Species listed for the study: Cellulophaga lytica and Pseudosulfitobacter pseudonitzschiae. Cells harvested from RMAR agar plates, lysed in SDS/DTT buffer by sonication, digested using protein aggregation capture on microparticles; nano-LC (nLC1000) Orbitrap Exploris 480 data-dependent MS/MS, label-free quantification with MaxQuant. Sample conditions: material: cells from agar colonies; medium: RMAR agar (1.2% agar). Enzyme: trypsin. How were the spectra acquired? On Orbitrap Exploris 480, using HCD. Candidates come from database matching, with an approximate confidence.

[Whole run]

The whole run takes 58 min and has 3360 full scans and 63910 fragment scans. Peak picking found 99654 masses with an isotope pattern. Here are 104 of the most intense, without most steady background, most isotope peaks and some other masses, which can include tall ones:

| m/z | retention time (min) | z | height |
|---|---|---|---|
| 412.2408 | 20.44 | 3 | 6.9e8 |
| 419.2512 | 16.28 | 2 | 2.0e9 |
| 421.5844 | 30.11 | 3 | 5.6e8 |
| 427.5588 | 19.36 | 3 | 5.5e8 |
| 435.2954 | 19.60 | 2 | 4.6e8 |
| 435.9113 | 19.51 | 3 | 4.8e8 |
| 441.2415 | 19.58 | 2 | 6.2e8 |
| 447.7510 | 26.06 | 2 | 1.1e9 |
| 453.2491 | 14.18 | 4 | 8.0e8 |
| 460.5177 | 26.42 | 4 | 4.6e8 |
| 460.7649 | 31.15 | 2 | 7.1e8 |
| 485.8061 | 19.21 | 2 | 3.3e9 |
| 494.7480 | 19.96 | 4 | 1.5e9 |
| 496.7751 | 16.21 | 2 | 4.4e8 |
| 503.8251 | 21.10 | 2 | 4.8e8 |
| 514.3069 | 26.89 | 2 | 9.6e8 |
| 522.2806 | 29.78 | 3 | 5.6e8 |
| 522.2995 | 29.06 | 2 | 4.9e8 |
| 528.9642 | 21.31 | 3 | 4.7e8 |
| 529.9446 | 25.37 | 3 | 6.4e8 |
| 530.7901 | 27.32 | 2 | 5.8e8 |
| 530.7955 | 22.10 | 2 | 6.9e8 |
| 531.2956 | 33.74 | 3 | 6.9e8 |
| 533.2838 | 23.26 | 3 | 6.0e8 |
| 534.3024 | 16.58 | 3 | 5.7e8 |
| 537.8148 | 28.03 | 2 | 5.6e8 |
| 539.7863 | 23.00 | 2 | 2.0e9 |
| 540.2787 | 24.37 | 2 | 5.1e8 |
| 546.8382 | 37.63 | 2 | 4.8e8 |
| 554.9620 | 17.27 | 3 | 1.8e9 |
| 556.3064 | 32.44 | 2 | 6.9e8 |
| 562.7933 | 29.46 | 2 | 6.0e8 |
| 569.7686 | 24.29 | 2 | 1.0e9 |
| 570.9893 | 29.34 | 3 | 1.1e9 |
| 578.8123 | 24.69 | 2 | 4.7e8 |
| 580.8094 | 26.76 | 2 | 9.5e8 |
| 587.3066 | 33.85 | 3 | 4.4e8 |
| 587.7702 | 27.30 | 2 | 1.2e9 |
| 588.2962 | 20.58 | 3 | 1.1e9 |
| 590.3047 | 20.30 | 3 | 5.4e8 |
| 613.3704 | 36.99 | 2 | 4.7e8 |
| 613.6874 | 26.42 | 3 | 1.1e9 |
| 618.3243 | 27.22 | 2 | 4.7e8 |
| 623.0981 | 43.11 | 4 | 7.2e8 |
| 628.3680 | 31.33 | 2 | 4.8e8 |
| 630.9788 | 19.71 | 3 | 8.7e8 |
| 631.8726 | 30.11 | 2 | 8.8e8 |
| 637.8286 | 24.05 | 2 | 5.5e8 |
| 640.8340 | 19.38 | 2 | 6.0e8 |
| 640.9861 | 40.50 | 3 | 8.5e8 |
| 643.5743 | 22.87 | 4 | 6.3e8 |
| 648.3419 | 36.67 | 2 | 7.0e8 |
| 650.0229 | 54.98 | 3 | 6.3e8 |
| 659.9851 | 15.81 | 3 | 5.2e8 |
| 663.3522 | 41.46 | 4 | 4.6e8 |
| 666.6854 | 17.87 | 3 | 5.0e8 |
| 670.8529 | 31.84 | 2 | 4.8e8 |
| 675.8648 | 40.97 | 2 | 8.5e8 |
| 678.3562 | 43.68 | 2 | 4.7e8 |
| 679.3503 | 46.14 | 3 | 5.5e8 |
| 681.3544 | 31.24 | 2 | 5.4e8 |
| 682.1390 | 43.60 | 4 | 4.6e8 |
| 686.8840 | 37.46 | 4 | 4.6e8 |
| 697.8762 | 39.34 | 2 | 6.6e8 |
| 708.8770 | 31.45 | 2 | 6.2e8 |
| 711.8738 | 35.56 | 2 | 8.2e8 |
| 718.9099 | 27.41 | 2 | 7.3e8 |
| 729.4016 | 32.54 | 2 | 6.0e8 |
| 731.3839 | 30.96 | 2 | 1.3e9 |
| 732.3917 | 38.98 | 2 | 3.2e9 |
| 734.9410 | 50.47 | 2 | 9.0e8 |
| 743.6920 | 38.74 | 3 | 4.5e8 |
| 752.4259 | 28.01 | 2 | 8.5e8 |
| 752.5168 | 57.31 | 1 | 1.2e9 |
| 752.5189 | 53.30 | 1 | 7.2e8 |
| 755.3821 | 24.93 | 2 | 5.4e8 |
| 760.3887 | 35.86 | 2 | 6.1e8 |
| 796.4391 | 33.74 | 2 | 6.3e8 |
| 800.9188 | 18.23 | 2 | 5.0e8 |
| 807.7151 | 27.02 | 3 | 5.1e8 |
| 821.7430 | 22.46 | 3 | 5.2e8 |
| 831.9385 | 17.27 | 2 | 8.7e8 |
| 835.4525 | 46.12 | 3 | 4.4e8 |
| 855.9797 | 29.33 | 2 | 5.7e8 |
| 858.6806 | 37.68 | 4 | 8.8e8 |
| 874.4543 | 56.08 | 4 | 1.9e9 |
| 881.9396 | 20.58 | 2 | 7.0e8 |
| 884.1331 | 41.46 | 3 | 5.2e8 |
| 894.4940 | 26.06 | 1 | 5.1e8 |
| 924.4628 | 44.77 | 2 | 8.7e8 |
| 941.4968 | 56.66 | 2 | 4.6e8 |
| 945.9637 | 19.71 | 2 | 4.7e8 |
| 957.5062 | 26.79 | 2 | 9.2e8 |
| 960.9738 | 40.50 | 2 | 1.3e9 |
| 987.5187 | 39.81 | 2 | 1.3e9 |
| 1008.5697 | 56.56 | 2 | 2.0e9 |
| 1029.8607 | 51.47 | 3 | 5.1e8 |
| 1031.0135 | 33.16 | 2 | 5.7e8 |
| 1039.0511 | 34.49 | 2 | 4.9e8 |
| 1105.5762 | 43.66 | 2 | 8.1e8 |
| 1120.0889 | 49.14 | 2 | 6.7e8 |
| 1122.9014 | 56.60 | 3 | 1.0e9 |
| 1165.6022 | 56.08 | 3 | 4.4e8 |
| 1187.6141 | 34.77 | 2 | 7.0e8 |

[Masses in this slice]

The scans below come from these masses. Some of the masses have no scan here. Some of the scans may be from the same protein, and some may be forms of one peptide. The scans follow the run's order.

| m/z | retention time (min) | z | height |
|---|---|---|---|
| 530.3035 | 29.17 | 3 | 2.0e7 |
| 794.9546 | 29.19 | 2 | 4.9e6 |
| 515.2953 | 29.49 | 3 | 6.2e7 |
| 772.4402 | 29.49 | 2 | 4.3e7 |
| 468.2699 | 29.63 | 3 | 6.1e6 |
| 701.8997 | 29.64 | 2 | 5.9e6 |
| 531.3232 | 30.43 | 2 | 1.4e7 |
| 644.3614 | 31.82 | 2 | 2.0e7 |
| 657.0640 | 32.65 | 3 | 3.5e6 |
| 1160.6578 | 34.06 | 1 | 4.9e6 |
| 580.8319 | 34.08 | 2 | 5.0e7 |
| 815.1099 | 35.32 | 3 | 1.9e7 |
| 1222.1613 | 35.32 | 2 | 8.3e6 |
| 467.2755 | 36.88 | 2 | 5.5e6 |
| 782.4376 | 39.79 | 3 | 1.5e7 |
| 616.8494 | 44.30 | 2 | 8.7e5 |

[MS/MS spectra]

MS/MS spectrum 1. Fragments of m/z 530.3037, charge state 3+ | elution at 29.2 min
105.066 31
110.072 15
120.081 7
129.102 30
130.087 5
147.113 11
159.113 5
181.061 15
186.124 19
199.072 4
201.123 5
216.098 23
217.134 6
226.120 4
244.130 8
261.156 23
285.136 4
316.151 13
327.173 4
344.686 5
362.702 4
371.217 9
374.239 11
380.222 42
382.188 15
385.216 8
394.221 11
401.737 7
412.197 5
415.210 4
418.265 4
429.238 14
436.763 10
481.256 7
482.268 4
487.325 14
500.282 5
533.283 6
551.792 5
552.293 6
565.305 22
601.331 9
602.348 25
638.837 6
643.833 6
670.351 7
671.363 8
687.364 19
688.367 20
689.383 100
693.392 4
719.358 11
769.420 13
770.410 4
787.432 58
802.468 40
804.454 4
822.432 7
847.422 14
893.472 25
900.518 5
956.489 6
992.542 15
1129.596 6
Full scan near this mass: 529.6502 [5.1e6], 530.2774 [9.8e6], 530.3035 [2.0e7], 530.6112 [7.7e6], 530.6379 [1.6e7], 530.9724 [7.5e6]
Matched peaks: 147.113 [y1 +K] | 261.156 [y2 +N] | 374.239 [y3 +L] | 487.325 [y4 +L] | 602.348 [y5 +D] | 689.383 [y6 +S] | 802.468 [y7 +I] | 401.737 [y7++] | 186.124 [b2 +GK] | 500.282 [b5 +DKA] | 601.331 [b6 +T] | 688.367 [b7 +S] | 344.686 [b7++] | 787.432 [b8 +V] | 394.221 [b8++] | 900.518 [b9 +I] | 551.792 [b11++ +SD] | 129.102 [y1-H2O] | 130.087 [y1-NH3] | 244.130 [y2-NH3] | 693.392 [y13-H2O++] | 482.268 [b5-H2O] | 670.351 [b7-H2O] | 769.420 [b8-H2O] | 770.410 [b8-NH3] | 385.216 [b8-H2O++] | 201.123 [internal-IS] | 316.151 [internal-ISD] | 429.238 [internal-ISDL] | 552.293 [b11++ iso1]
Leading candidate: GKDKATSVISDLLNK
How sure: secure, 99%

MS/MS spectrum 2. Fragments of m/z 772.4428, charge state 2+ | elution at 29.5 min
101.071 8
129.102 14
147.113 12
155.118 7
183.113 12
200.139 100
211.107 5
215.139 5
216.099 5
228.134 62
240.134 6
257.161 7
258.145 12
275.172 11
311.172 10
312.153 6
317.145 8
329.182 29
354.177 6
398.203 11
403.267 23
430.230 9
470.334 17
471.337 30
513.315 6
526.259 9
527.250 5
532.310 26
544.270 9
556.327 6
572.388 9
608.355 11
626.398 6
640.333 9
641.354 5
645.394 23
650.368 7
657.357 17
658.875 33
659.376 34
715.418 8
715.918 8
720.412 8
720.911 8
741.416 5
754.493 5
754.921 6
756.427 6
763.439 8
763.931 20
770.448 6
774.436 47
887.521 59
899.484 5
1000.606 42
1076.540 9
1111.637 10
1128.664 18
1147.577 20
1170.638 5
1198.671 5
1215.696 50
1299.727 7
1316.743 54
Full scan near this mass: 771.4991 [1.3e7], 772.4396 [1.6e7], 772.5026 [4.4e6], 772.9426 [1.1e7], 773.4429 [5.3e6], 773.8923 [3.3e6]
Matched peaks: 147.113 [y1 +K] | 275.172 [y2 +Q] | 403.267 [y3 +K] | 532.310 [y4 +E] | 645.394 [y5 +I] | 774.436 [y6 +E] | 887.521 [y7 +I] | 1000.606 [y8 +L] | 1128.664 [y9 +Q] | 1215.696 [y10 +S] | 608.355 [y10++] | 1316.743 [y11 +T] | 658.875 [y11++] | 715.418 [y12++ +L] | 228.134 [b2 +NL] | 329.182 [b3 +T] | 544.270 [b5 +SQ] | 657.357 [b6 +L] | 770.448 [b7 +I] | 899.484 [b8 +E] | 129.102 [y1-H2O] | 257.161 [y2-H2O] | 258.145 [y2-NH3] | 756.427 [y6-H2O] | 1111.637 [y9-NH3] | 556.327 [y9-NH3++] | 1198.671 [y10-NH3] | 1299.727 [y11-NH3] | 650.368 [y11-NH3++] | 211.107 [b2-NH3] | 311.172 [b3-H2O] | 312.153 [b3-NH3] | 398.203 [b4-H2O] | 526.259 [b5-H2O] | 527.250 [b5-NH3] | 640.333 [b6-NH3] | 200.139 [a2] | 763.439 [parent-H2O++] | 763.931 [parent-NH3++] | 215.139 [internal-LT] | 216.099 [internal-SQ] | 317.145 [internal-TSQ] | 430.230 [internal-LTSQ] | 101.071 [Imm-Q] | 659.376 [y11++ iso1] | 715.918 [y12++ iso1]
Leading candidate: NLTSQLIEIEKQK
How sure: secure, 99%

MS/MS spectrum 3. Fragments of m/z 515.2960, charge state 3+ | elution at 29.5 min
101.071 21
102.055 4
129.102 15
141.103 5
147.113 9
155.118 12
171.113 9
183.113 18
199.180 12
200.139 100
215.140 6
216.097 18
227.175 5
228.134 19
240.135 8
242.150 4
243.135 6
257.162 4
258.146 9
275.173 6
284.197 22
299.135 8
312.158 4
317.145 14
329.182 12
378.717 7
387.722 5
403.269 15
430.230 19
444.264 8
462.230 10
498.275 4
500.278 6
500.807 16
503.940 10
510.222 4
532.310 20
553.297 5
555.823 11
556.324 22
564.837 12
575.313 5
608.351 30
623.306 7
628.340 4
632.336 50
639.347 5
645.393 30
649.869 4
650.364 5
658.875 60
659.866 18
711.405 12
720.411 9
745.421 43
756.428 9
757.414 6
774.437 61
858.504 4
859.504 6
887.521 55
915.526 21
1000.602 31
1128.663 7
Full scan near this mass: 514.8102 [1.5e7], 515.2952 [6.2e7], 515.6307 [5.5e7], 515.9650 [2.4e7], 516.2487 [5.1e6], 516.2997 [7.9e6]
The same neutral mass as scan 2, in a different charge state and at about the same time. Shared peaks include that scan's y4, y5, y6, y7, y8, y9, y10++ and y11++.
Matched peaks: 147.113 [y1 +K] | 275.173 [y2 +Q] | 403.269 [y3 +K] | 532.310 [y4 +E] | 645.393 [y5 +I] | 774.437 [y6 +E] | 387.722 [y6++] | 887.521 [y7 +I] | 444.264 [y7++] | 1000.602 [y8 +L] | 500.807 [y8++] | 1128.663 [y9 +Q] | 564.837 [y9++] | 608.351 [y10++ +S] | 658.875 [y11++ +T] | 228.134 [b2 +NL] | 329.182 [b3 +T] | 129.102 [y1-H2O] | 257.162 [y2-H2O] | 258.146 [y2-NH3] | 756.428 [y6-H2O] | 757.414 [y6-NH3] | 378.717 [y6-H2O++] | 556.324 [y9-NH3++] | 649.869 [y11-H2O++] | 650.364 [y11-NH3++] | 312.158 [b3-NH3] | 639.347 [b6-H2O] | 200.139 [a2] | 199.180 [internal-LI-CO] | 215.140 [internal-LT] | 216.097 [internal-SQ] | 227.175 [internal-LI] | 242.150 [internal-QL] | 243.135 [internal-IE] | 299.135 [internal-TSQ-H2O] | 317.145 [internal-TSQ] | 430.230 [internal-LTSQ] | 101.071 [Imm-Q] | 102.055 [Imm-E]
Leading candidate: NLTSQLIEIEKQK
How sure: secure, 99%
Probable co-eluting peptide: IGILGLNGSGK (2+), giving 171.113 [b2] | 284.197 [b3] | 462.230 [y5] | 575.313 [y6] | 632.336 [y7] | 745.421 [y8] | 858.504 [y9] | 915.526 [y10]

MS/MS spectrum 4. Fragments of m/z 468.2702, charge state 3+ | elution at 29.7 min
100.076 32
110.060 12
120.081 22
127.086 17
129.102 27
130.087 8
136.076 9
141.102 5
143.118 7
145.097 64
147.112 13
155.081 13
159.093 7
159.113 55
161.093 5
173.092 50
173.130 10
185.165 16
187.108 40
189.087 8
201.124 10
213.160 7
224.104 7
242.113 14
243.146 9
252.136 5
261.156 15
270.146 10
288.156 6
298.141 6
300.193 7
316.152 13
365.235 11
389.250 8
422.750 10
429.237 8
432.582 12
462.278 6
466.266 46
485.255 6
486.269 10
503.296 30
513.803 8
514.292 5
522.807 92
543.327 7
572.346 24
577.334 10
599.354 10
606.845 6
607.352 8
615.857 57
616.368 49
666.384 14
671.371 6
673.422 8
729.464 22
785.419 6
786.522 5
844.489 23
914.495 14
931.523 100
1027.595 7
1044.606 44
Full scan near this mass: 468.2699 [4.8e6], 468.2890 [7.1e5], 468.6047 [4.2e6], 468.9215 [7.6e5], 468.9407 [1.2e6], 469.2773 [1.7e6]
Matched peaks: 147.112 [y1 +K] | 261.156 [y2 +N] | 389.250 [y3 +K] | 503.296 [y4 +N] | 729.464 [y6 +LL] | 365.235 [y6++] | 844.489 [y7 +D] | 422.750 [y7++] | 931.523 [y8 +S] | 466.266 [y8++] | 1044.606 [y9 +I] | 522.807 [y9++] | 572.346 [y10++ +V] | 615.857 [y11++ +S] | 666.384 [y12++ +T] | 173.092 [b2 +AT] | 129.102 [y1-H2O] | 130.087 [y1-NH3] | 243.146 [y2-H2O] | 486.269 [y4-NH3] | 599.354 [y5-NH3] | 914.495 [y8-NH3] | 513.803 [y9-H2O++] | 514.292 [y9-NH3++] | 606.845 [y11-H2O++] | 607.352 [y11-NH3++] | 155.081 [b2-H2O] | 242.113 [b3-H2O] | 145.097 [a2] | 159.113 [internal-SV-CO] | 161.093 [internal-TS-CO] | 173.130 [internal-IS-CO] | 185.165 [internal-VI-CO] | 187.108 [internal-SV] | 189.087 [internal-TS] | 201.124 [internal-IS] | 213.160 [internal-VI] | 270.146 [internal-TSV-H2O] | 288.156 [internal-TSV] | 298.141 [internal-ISD-H2O] | 300.193 [internal-SVI] | 316.152 [internal-ISD] | 429.237 [internal-ISDL]
Leading candidate: ATSVISDLLNKNK
How sure: secure, 99%

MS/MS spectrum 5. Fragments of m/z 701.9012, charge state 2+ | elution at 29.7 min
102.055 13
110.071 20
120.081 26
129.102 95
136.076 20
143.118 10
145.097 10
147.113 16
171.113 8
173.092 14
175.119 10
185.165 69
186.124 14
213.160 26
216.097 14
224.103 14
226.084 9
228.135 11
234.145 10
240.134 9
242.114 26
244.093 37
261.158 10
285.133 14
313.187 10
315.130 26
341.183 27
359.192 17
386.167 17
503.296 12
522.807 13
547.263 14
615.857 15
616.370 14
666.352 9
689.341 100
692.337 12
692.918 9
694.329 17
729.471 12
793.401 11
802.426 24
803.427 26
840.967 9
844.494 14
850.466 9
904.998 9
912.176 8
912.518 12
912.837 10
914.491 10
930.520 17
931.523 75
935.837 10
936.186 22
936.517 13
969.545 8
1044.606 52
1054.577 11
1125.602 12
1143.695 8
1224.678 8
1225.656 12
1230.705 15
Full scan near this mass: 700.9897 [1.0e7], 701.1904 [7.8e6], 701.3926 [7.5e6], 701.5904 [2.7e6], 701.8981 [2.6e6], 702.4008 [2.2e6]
The same neutral mass as scan 4, at another charge and at about the same time. Shared peaks include scan 4's y2, y4, y6, y7, y8, y9, y9++ and y11++.
Matched peaks: 147.113 [y1 +K] | 261.158 [y2 +N] | 503.296 [y4 +NK] | 616.370 [y5 +L] | 729.471 [y6 +L] | 844.494 [y7 +D] | 931.523 [y8 +S] | 1044.606 [y9 +I] | 522.807 [y9++] | 1230.705 [y11 +SV] | 615.857 [y11++] | 173.092 [b2 +AT] | 359.192 [b4 +SV] | 129.102 [y1-H2O] | 914.491 [y8-NH3] | 242.114 [b3-H2O] | 341.183 [b4-H2O] | 1125.602 [b11-NH3] | 145.097 [a2]
Leading candidate: ATSVISDLLNKNK
How sure: secure, 99%

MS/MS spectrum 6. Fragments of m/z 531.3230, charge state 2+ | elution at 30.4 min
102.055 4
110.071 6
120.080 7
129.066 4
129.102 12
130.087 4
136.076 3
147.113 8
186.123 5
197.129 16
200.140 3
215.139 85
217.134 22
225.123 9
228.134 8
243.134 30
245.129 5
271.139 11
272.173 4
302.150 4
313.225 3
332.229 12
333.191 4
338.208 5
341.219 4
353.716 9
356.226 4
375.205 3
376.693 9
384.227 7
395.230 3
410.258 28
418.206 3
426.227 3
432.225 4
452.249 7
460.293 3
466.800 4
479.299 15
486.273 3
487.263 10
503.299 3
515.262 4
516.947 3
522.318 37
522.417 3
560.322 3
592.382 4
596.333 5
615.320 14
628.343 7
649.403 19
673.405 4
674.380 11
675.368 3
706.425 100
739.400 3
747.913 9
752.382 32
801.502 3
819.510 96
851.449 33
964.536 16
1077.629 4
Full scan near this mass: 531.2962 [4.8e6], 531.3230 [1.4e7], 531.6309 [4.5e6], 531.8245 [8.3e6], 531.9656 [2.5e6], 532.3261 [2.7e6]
Matched peaks: 147.113 [y1 +K] | 332.229 [y3 +GK] | 479.299 [y4 +F] | 592.382 [y5 +L] | 649.403 [y6 +G] | 706.425 [y7 +G] | 353.716 [y7++] | 819.510 [y8 +L] | 410.258 [y8++] | 466.800 [y9++ +I] | 243.134 [b2 +EI] | 129.102 [y1-H2O] | 130.087 [y1-NH3] | 225.123 [b2-H2O] | 338.208 [b3-H2O] | 395.230 [b4-H2O] | 452.249 [b5-H2O] | 102.055 [a1] | 215.139 [a2] | 522.318 [parent-H2O++] | 186.123 [internal-GK] | 228.134 [internal-LGG] | 333.191 [internal-FGK] | 341.219 [internal-ILGG] | 375.205 [internal-GGLF] | 120.080 [Imm-F]
Leading candidate: EILGGLFGKK
How sure: secure, 99%

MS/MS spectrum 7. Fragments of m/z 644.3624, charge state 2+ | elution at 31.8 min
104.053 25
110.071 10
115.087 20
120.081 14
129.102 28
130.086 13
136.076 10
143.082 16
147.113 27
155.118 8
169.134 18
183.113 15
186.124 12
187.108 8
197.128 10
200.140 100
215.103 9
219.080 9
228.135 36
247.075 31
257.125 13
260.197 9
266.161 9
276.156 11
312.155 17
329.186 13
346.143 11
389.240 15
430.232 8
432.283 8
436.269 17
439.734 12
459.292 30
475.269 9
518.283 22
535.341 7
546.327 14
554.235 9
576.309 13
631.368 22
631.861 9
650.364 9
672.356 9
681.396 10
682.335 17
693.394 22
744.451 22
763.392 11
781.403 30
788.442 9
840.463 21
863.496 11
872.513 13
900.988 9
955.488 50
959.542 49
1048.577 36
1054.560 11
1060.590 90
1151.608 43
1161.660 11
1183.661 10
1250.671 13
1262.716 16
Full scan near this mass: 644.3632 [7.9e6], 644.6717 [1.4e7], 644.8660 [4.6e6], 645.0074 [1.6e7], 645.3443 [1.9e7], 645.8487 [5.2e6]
Relative to scan 3, this peptide measures about 256.16 Da lighter. The peaks in common include that scan's b2, b3 and y1. Moved by the same mass: that scan's y4 to 276.156 (y2 here), y5 to 389.240 (y3 here), y6 to 518.283 (y4 here), y7 to 631.368 (y5 here), y8 to 744.451 (y6 here).
Matched peaks: 147.113 [y1 +K] | 276.156 [y2 +E] | 389.240 [y3 +I] | 518.283 [y4 +E] | 631.368 [y5 +I] | 744.451 [y6 +L] | 872.513 [y7 +Q] | 959.542 [y8 +S] | 1060.590 [y9 +T] | 228.135 [b2 +NL] | 329.186 [b3 +T] | 129.102 [y1-H2O] | 130.086 [y1-NH3] | 312.155 [b3-NH3] | 200.140 [a2] | 430.232 [internal-LTSQ]
Leading candidate: NLTSQLIEIEK
How sure: secure, 99%
Probable co-eluting peptide: AANVDVVTIGQYLQPSKK (3+), giving 143.082 [b2] | 257.125 [b3] | 459.292 [y4] | 863.496 [y7] | 1048.577 [y9] | 1161.660 [y10] | 1262.716 [y11]

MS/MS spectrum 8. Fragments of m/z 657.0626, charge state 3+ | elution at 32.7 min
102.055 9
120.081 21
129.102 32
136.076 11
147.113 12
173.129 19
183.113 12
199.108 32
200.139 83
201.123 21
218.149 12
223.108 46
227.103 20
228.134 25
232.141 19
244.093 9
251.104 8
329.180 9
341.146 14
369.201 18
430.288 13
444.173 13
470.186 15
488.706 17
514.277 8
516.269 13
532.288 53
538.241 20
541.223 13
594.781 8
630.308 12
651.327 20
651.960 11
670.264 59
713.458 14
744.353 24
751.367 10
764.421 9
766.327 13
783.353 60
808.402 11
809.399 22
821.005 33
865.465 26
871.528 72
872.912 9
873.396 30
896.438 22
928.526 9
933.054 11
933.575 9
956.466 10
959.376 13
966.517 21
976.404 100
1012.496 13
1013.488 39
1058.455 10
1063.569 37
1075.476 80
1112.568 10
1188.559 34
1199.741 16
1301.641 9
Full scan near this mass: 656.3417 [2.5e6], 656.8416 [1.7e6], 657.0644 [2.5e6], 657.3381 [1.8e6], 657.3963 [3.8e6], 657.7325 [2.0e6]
Against scan 2, this peptide measures about 425.29 Da heavier. Recurring here: scan 2's b2, b3 and y1. Moved by the same mass, divided by the ion's charge: that scan's y6 to 1199.741 (y10 here), y10++ to 821.005 (y14++ here), y11++ to 871.528 (y15++ here).
Matched peaks: 147.113 [y1 +K] | 218.149 [y2 +A] | 1199.741 [y10] | 713.458 [y12++ +LI] | 821.005 [y14++ +SQ] | 871.528 [y15++ +T] | 228.134 [b2 +NL] | 329.180 [b3 +T] | 129.102 [y1-H2O] | 201.123 [y2-NH3] | 200.139 [a2] | 102.055 [Imm-E]
Leading candidate: NLTSQLIEIEKQKLIAK
How sure: probable, 90%

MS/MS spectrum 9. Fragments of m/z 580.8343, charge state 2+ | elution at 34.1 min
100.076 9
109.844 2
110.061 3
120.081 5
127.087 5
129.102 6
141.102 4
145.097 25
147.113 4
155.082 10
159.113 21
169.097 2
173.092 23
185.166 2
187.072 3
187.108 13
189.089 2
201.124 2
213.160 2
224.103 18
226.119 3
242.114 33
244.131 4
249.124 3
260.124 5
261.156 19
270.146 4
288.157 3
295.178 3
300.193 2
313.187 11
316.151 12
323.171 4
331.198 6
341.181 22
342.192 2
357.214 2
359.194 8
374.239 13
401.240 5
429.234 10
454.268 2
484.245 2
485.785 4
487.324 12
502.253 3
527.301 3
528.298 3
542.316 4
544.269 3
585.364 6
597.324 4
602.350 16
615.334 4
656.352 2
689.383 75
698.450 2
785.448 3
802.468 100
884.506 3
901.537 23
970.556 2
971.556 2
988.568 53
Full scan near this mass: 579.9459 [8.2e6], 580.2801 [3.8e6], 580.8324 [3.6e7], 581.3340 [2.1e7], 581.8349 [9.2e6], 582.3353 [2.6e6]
Compared with scan 5, the neutral mass is about 242.13 Da lighter. Shared peaks include scan 5's b2, b4, y1 and y2. Moved by the same mass: scan 5's y5 to 374.239 (y3 here), y6 to 487.324 (y4 here), y7 to 602.350 (y5 here), y8 to 689.383 (y6 here), y9 to 802.468 (y7 here).
Matched peaks: 147.113 [y1 +K] | 261.156 [y2 +N] | 374.239 [y3 +L] | 487.324 [y4 +L] | 602.350 [y5 +D] | 689.383 [y6 +S] | 802.468 [y7 +I] | 901.537 [y8 +V] | 988.568 [y9 +S] | 173.092 [b2 +AT] | 260.124 [b3 +S] | 359.194 [b4 +V] | 129.102 [y1-H2O] | 244.131 [y2-NH3] | 357.214 [y3-NH3] | 785.448 [y7-NH3] | 884.506 [y8-NH3] | 970.556 [y9-H2O] | 485.785 [y9-H2O++] | 155.082 [b2-H2O] | 242.114 [b3-H2O] | 341.181 [b4-H2O] | 454.268 [b5-H2O] | 145.097 [a2] | 331.198 [a4] | 159.113 [internal-SV-CO] | 169.097 [internal-SV-H2O] | 185.166 [internal-VI-CO] | 187.108 [internal-SV] | 189.089 [internal-TS] | 201.124 [internal-IS] | 213.160 [internal-VI] | 270.146 [internal-TSV-H2O] | 288.157 [internal-TSV] | 300.193 [internal-SVI] | 316.151 [internal-ISD] | 401.240 [internal-TSVI] | 429.234 [internal-ISDL] | 971.556 [y9-H2O iso1]
Leading candidate: ATSVISDLLNK
How sure: probable, 90%

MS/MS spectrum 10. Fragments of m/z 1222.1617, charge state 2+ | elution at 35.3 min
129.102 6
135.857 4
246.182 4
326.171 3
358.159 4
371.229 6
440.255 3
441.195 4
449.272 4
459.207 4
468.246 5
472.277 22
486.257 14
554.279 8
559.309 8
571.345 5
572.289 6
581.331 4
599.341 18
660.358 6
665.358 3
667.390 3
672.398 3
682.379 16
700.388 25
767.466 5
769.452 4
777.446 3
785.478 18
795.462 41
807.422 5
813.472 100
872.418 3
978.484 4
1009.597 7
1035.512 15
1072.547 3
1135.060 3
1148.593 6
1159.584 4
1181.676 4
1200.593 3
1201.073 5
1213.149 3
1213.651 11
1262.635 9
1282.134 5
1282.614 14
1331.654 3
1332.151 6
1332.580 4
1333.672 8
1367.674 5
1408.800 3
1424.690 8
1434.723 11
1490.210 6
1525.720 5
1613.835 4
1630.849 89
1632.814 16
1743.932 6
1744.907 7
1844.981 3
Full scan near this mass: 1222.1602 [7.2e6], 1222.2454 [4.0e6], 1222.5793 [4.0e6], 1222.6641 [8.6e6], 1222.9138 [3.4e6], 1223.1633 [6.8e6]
Matched peaks: 246.182 [y2 +VK] | 472.277 [y4 +PE] | 559.309 [y5 +S] | 660.358 [y6 +T] | 807.422 [y7 +F] | 978.484 [y9 +GN] | 1035.512 [y10 +G] | 1148.593 [y11 +I] | 1262.635 [y12 +N] | 1333.672 [y13 +A] | 1434.723 [y14 +T] | 1630.849 [y16 +PV] | 1743.932 [y17 +I] | 1844.981 [y18 +T] | 371.229 [b3 +KLE] | 486.257 [b4 +D] | 599.341 [b5 +L] | 700.388 [b6 +T] | 813.472 [b7 +I] | 1009.597 [b9 +PV] | 1181.676 [b11 +TA] | 1408.800 [b13 +NI] | 129.102 [y1-H2O] | 1613.835 [y16-NH3] | 468.246 [b4-H2O] | 581.331 [b5-H2O] | 682.379 [b6-H2O] | 795.462 [b7-H2O] | 571.345 [a5] | 672.398 [a6] | 785.478 [a7] | 1213.149 [parent-H2O++] | 1213.651 [parent-NH3++] | 326.171 [internal-PEV] | 358.159 [internal-LED] | 459.207 [internal-EDLT]
Leading candidate: KLEDLTIPVTANIGGNFTSPEVK
How sure: secure, 99%

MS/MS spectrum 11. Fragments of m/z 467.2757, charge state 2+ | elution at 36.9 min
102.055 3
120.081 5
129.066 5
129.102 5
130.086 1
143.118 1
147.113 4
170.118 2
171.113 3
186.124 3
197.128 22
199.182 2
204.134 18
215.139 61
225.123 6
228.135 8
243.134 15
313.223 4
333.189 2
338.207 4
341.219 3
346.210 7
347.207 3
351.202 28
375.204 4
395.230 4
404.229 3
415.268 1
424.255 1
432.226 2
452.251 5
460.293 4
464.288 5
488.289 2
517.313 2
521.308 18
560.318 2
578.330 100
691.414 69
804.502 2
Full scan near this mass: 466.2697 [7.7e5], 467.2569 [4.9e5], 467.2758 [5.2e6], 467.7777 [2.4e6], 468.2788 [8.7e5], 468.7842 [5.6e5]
Against scan 6, the neutral mass is about 128.09 Da lighter. The peaks in common include scan 6's b2 and y1. Moved by the same mass: scan 6's y3 to 204.134 (y2 here), y4 to 351.202 (y3 here), y5 to 464.288 (y4 here), y6 to 521.308 (y5 here), y7 to 578.330 (y6 here).
Matched peaks: 147.113 [y1 +K] | 204.134 [y2 +G] | 351.202 [y3 +F] | 464.288 [y4 +L] | 521.308 [y5 +G] | 578.330 [y6 +G] | 691.414 [y7 +L] | 346.210 [y7++] | 804.502 [y8 +I] | 243.134 [b2 +EI] | 129.102 [y1-H2O] | 130.086 [y1-NH3] | 186.124 [y2-H2O] | 225.123 [b2-H2O] | 338.207 [b3-H2O] | 395.230 [b4-H2O] | 452.251 [b5-H2O] | 102.055 [a1] | 215.139 [a2] | 143.118 [internal-LG-CO] | 171.113 [internal-LG] | 228.135 [internal-LGG] | 341.219 [internal-ILGG] | 375.204 [internal-GGLF] | 120.081 [Imm-F]
Leading candidate: EILGGLFGK
How sure: secure, 99%

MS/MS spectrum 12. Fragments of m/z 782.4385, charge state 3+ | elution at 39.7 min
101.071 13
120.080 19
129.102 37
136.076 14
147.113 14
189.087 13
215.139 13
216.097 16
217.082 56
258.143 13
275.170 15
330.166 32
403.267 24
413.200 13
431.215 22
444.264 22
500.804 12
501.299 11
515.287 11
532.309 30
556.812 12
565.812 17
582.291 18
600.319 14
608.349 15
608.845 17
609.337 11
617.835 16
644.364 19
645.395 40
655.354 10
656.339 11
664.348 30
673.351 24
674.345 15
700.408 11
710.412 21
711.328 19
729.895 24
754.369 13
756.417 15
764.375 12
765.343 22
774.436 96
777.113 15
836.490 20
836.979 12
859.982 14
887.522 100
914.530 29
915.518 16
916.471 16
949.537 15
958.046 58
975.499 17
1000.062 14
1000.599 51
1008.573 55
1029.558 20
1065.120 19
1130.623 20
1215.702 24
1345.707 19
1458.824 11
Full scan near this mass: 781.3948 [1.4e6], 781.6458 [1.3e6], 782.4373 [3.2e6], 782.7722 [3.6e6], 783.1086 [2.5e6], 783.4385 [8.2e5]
Compared with scan 2, the neutral mass is about 801.42 Da heavier. Recurring here: that scan's y3, y4, y5, y6, y7, y8, y10 and y10++. Shifted by that mass: that scan's b2 to 1029.558 (b10 here), b5 to 1345.707 (b13 here).
Matched peaks: 147.113 [y1 +K] | 275.170 [y2 +Q] | 403.267 [y3 +K] | 532.309 [y4 +E] | 645.395 [y5 +I] | 774.436 [y6 +E] | 887.522 [y7 +I] | 444.264 [y7++] | 1000.599 [y8 +L] | 500.804 [y8++] | 1215.702 [y10 +SQ] | 608.349 [y10++] | 836.490 [y14++] | 914.530 [y16++ +GV] | 958.046 [y17++ +S] | 1008.573 [y18++ +T] | 1065.120 [y19++ +L] | 710.412 [y19+++] | 217.082 [b2 +TD] | 330.166 [b3 +L] | 431.215 [b4 +T] | 674.345 [b7 +SGV] | 916.471 [b9 +KN] | 1029.558 [b10 +L] | 515.287 [b10++] | 565.812 [b11++ +T] | 1345.707 [b13 +SQ] | 673.351 [b13++] | 729.895 [b14++ +L] | 129.102 [y1-H2O] | 258.143 [y2-NH3] | 756.417 [y6-H2O] | 949.537 [y17-NH3++] | 1000.062 [y18-NH3++] | 413.200 [b4-H2O] | 600.319 [b12-H2O++] | 664.348 [b13-H2O++] | 189.087 [a2] | 215.139 [internal-LT] | 216.097 [internal-SQ] | 101.071 [Imm-Q]
Leading candidate: TDLTSGVKNLTSQLIEIEKQK
How sure: secure, 99%

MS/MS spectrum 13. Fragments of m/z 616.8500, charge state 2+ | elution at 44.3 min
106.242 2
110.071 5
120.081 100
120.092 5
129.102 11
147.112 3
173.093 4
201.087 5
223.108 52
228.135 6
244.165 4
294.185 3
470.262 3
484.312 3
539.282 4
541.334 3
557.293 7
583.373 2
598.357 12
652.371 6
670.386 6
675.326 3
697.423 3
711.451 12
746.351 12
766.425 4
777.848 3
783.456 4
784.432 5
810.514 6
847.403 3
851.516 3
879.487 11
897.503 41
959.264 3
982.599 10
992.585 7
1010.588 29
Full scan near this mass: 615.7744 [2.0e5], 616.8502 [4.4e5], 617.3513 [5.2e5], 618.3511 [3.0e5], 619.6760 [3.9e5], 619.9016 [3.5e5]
Matched peaks: 223.108 [y2 +FG] | 201.087 [b2 +EA] | 557.293 [b5 +VKE] | 783.456 [b7 +IL] | 897.503 [b9 +GG] | 1010.588 [b10 +L] | 539.282 [b5-H2O] | 652.371 [b6-H2O] | 879.487 [b9-H2O] | 992.585 [b10-H2O] | 173.093 [a2] | 982.599 [a10] | 228.135 [internal-LGG] | 484.312 [internal-KEIL] | 120.081 [Imm-F]
Leading candidate: EAVKEILGGLFG
How sure: secure, 99%

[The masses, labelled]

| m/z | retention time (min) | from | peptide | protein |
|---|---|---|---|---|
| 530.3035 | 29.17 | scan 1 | GKDKATSVISDLLNK | Putative outer membrane protein (F0RD54) |
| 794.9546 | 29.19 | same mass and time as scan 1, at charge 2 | GKDKATSVISDLLNK | Putative outer membrane protein (F0RD54) |
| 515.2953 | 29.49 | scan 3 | NLTSQLIEIEKQK | Putative outer membrane protein (F0RD54) |
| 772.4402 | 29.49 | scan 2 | NLTSQLIEIEKQK | Putative outer membrane protein (F0RD54) |
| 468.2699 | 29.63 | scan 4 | ATSVISDLLNKNK | Putative outer membrane protein (F0RD54) |
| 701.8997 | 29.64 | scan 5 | ATSVISDLLNKNK | Putative outer membrane protein (F0RD54) |
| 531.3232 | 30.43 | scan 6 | EILGGLFGKK | Putative outer membrane protein (F0RD54) |
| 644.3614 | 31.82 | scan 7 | NLTSQLIEIEK | Putative outer membrane protein (F0RD54) |
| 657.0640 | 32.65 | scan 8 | NLTSQLIEIEKQKLIAK | Putative outer membrane protein (F0RD54) |
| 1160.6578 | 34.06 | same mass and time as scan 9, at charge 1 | ATSVISDLLNK | Putative outer membrane protein (F0RD54) |
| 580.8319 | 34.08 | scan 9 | ATSVISDLLNK | Putative outer membrane protein (F0RD54) |
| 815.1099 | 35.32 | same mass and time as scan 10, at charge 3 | KLEDLTIPVTANIGGNFTSPEVK | Putative outer membrane protein (F0RD54) |
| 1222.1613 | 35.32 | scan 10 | KLEDLTIPVTANIGGNFTSPEVK | Putative outer membrane protein (F0RD54) |
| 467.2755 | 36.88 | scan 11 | EILGGLFGK | Putative outer membrane protein (F0RD54) |
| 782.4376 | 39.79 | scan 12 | TDLTSGVKNLTSQLIEIEKQK | Putative outer membrane protein (F0RD54) |
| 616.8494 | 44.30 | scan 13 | EAVKEILGGLFG | Putative outer membrane protein (F0RD54) |

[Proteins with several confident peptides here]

- Scans 1, 2, 3, 4, 5, 6, 7, 8, 9, 10, 11, 12 and 13: 11 peptides of Putative outer membrane protein (Celly_1932, F0RD54). These scans cover residues 777-841 and 888-901 of its 912 residues.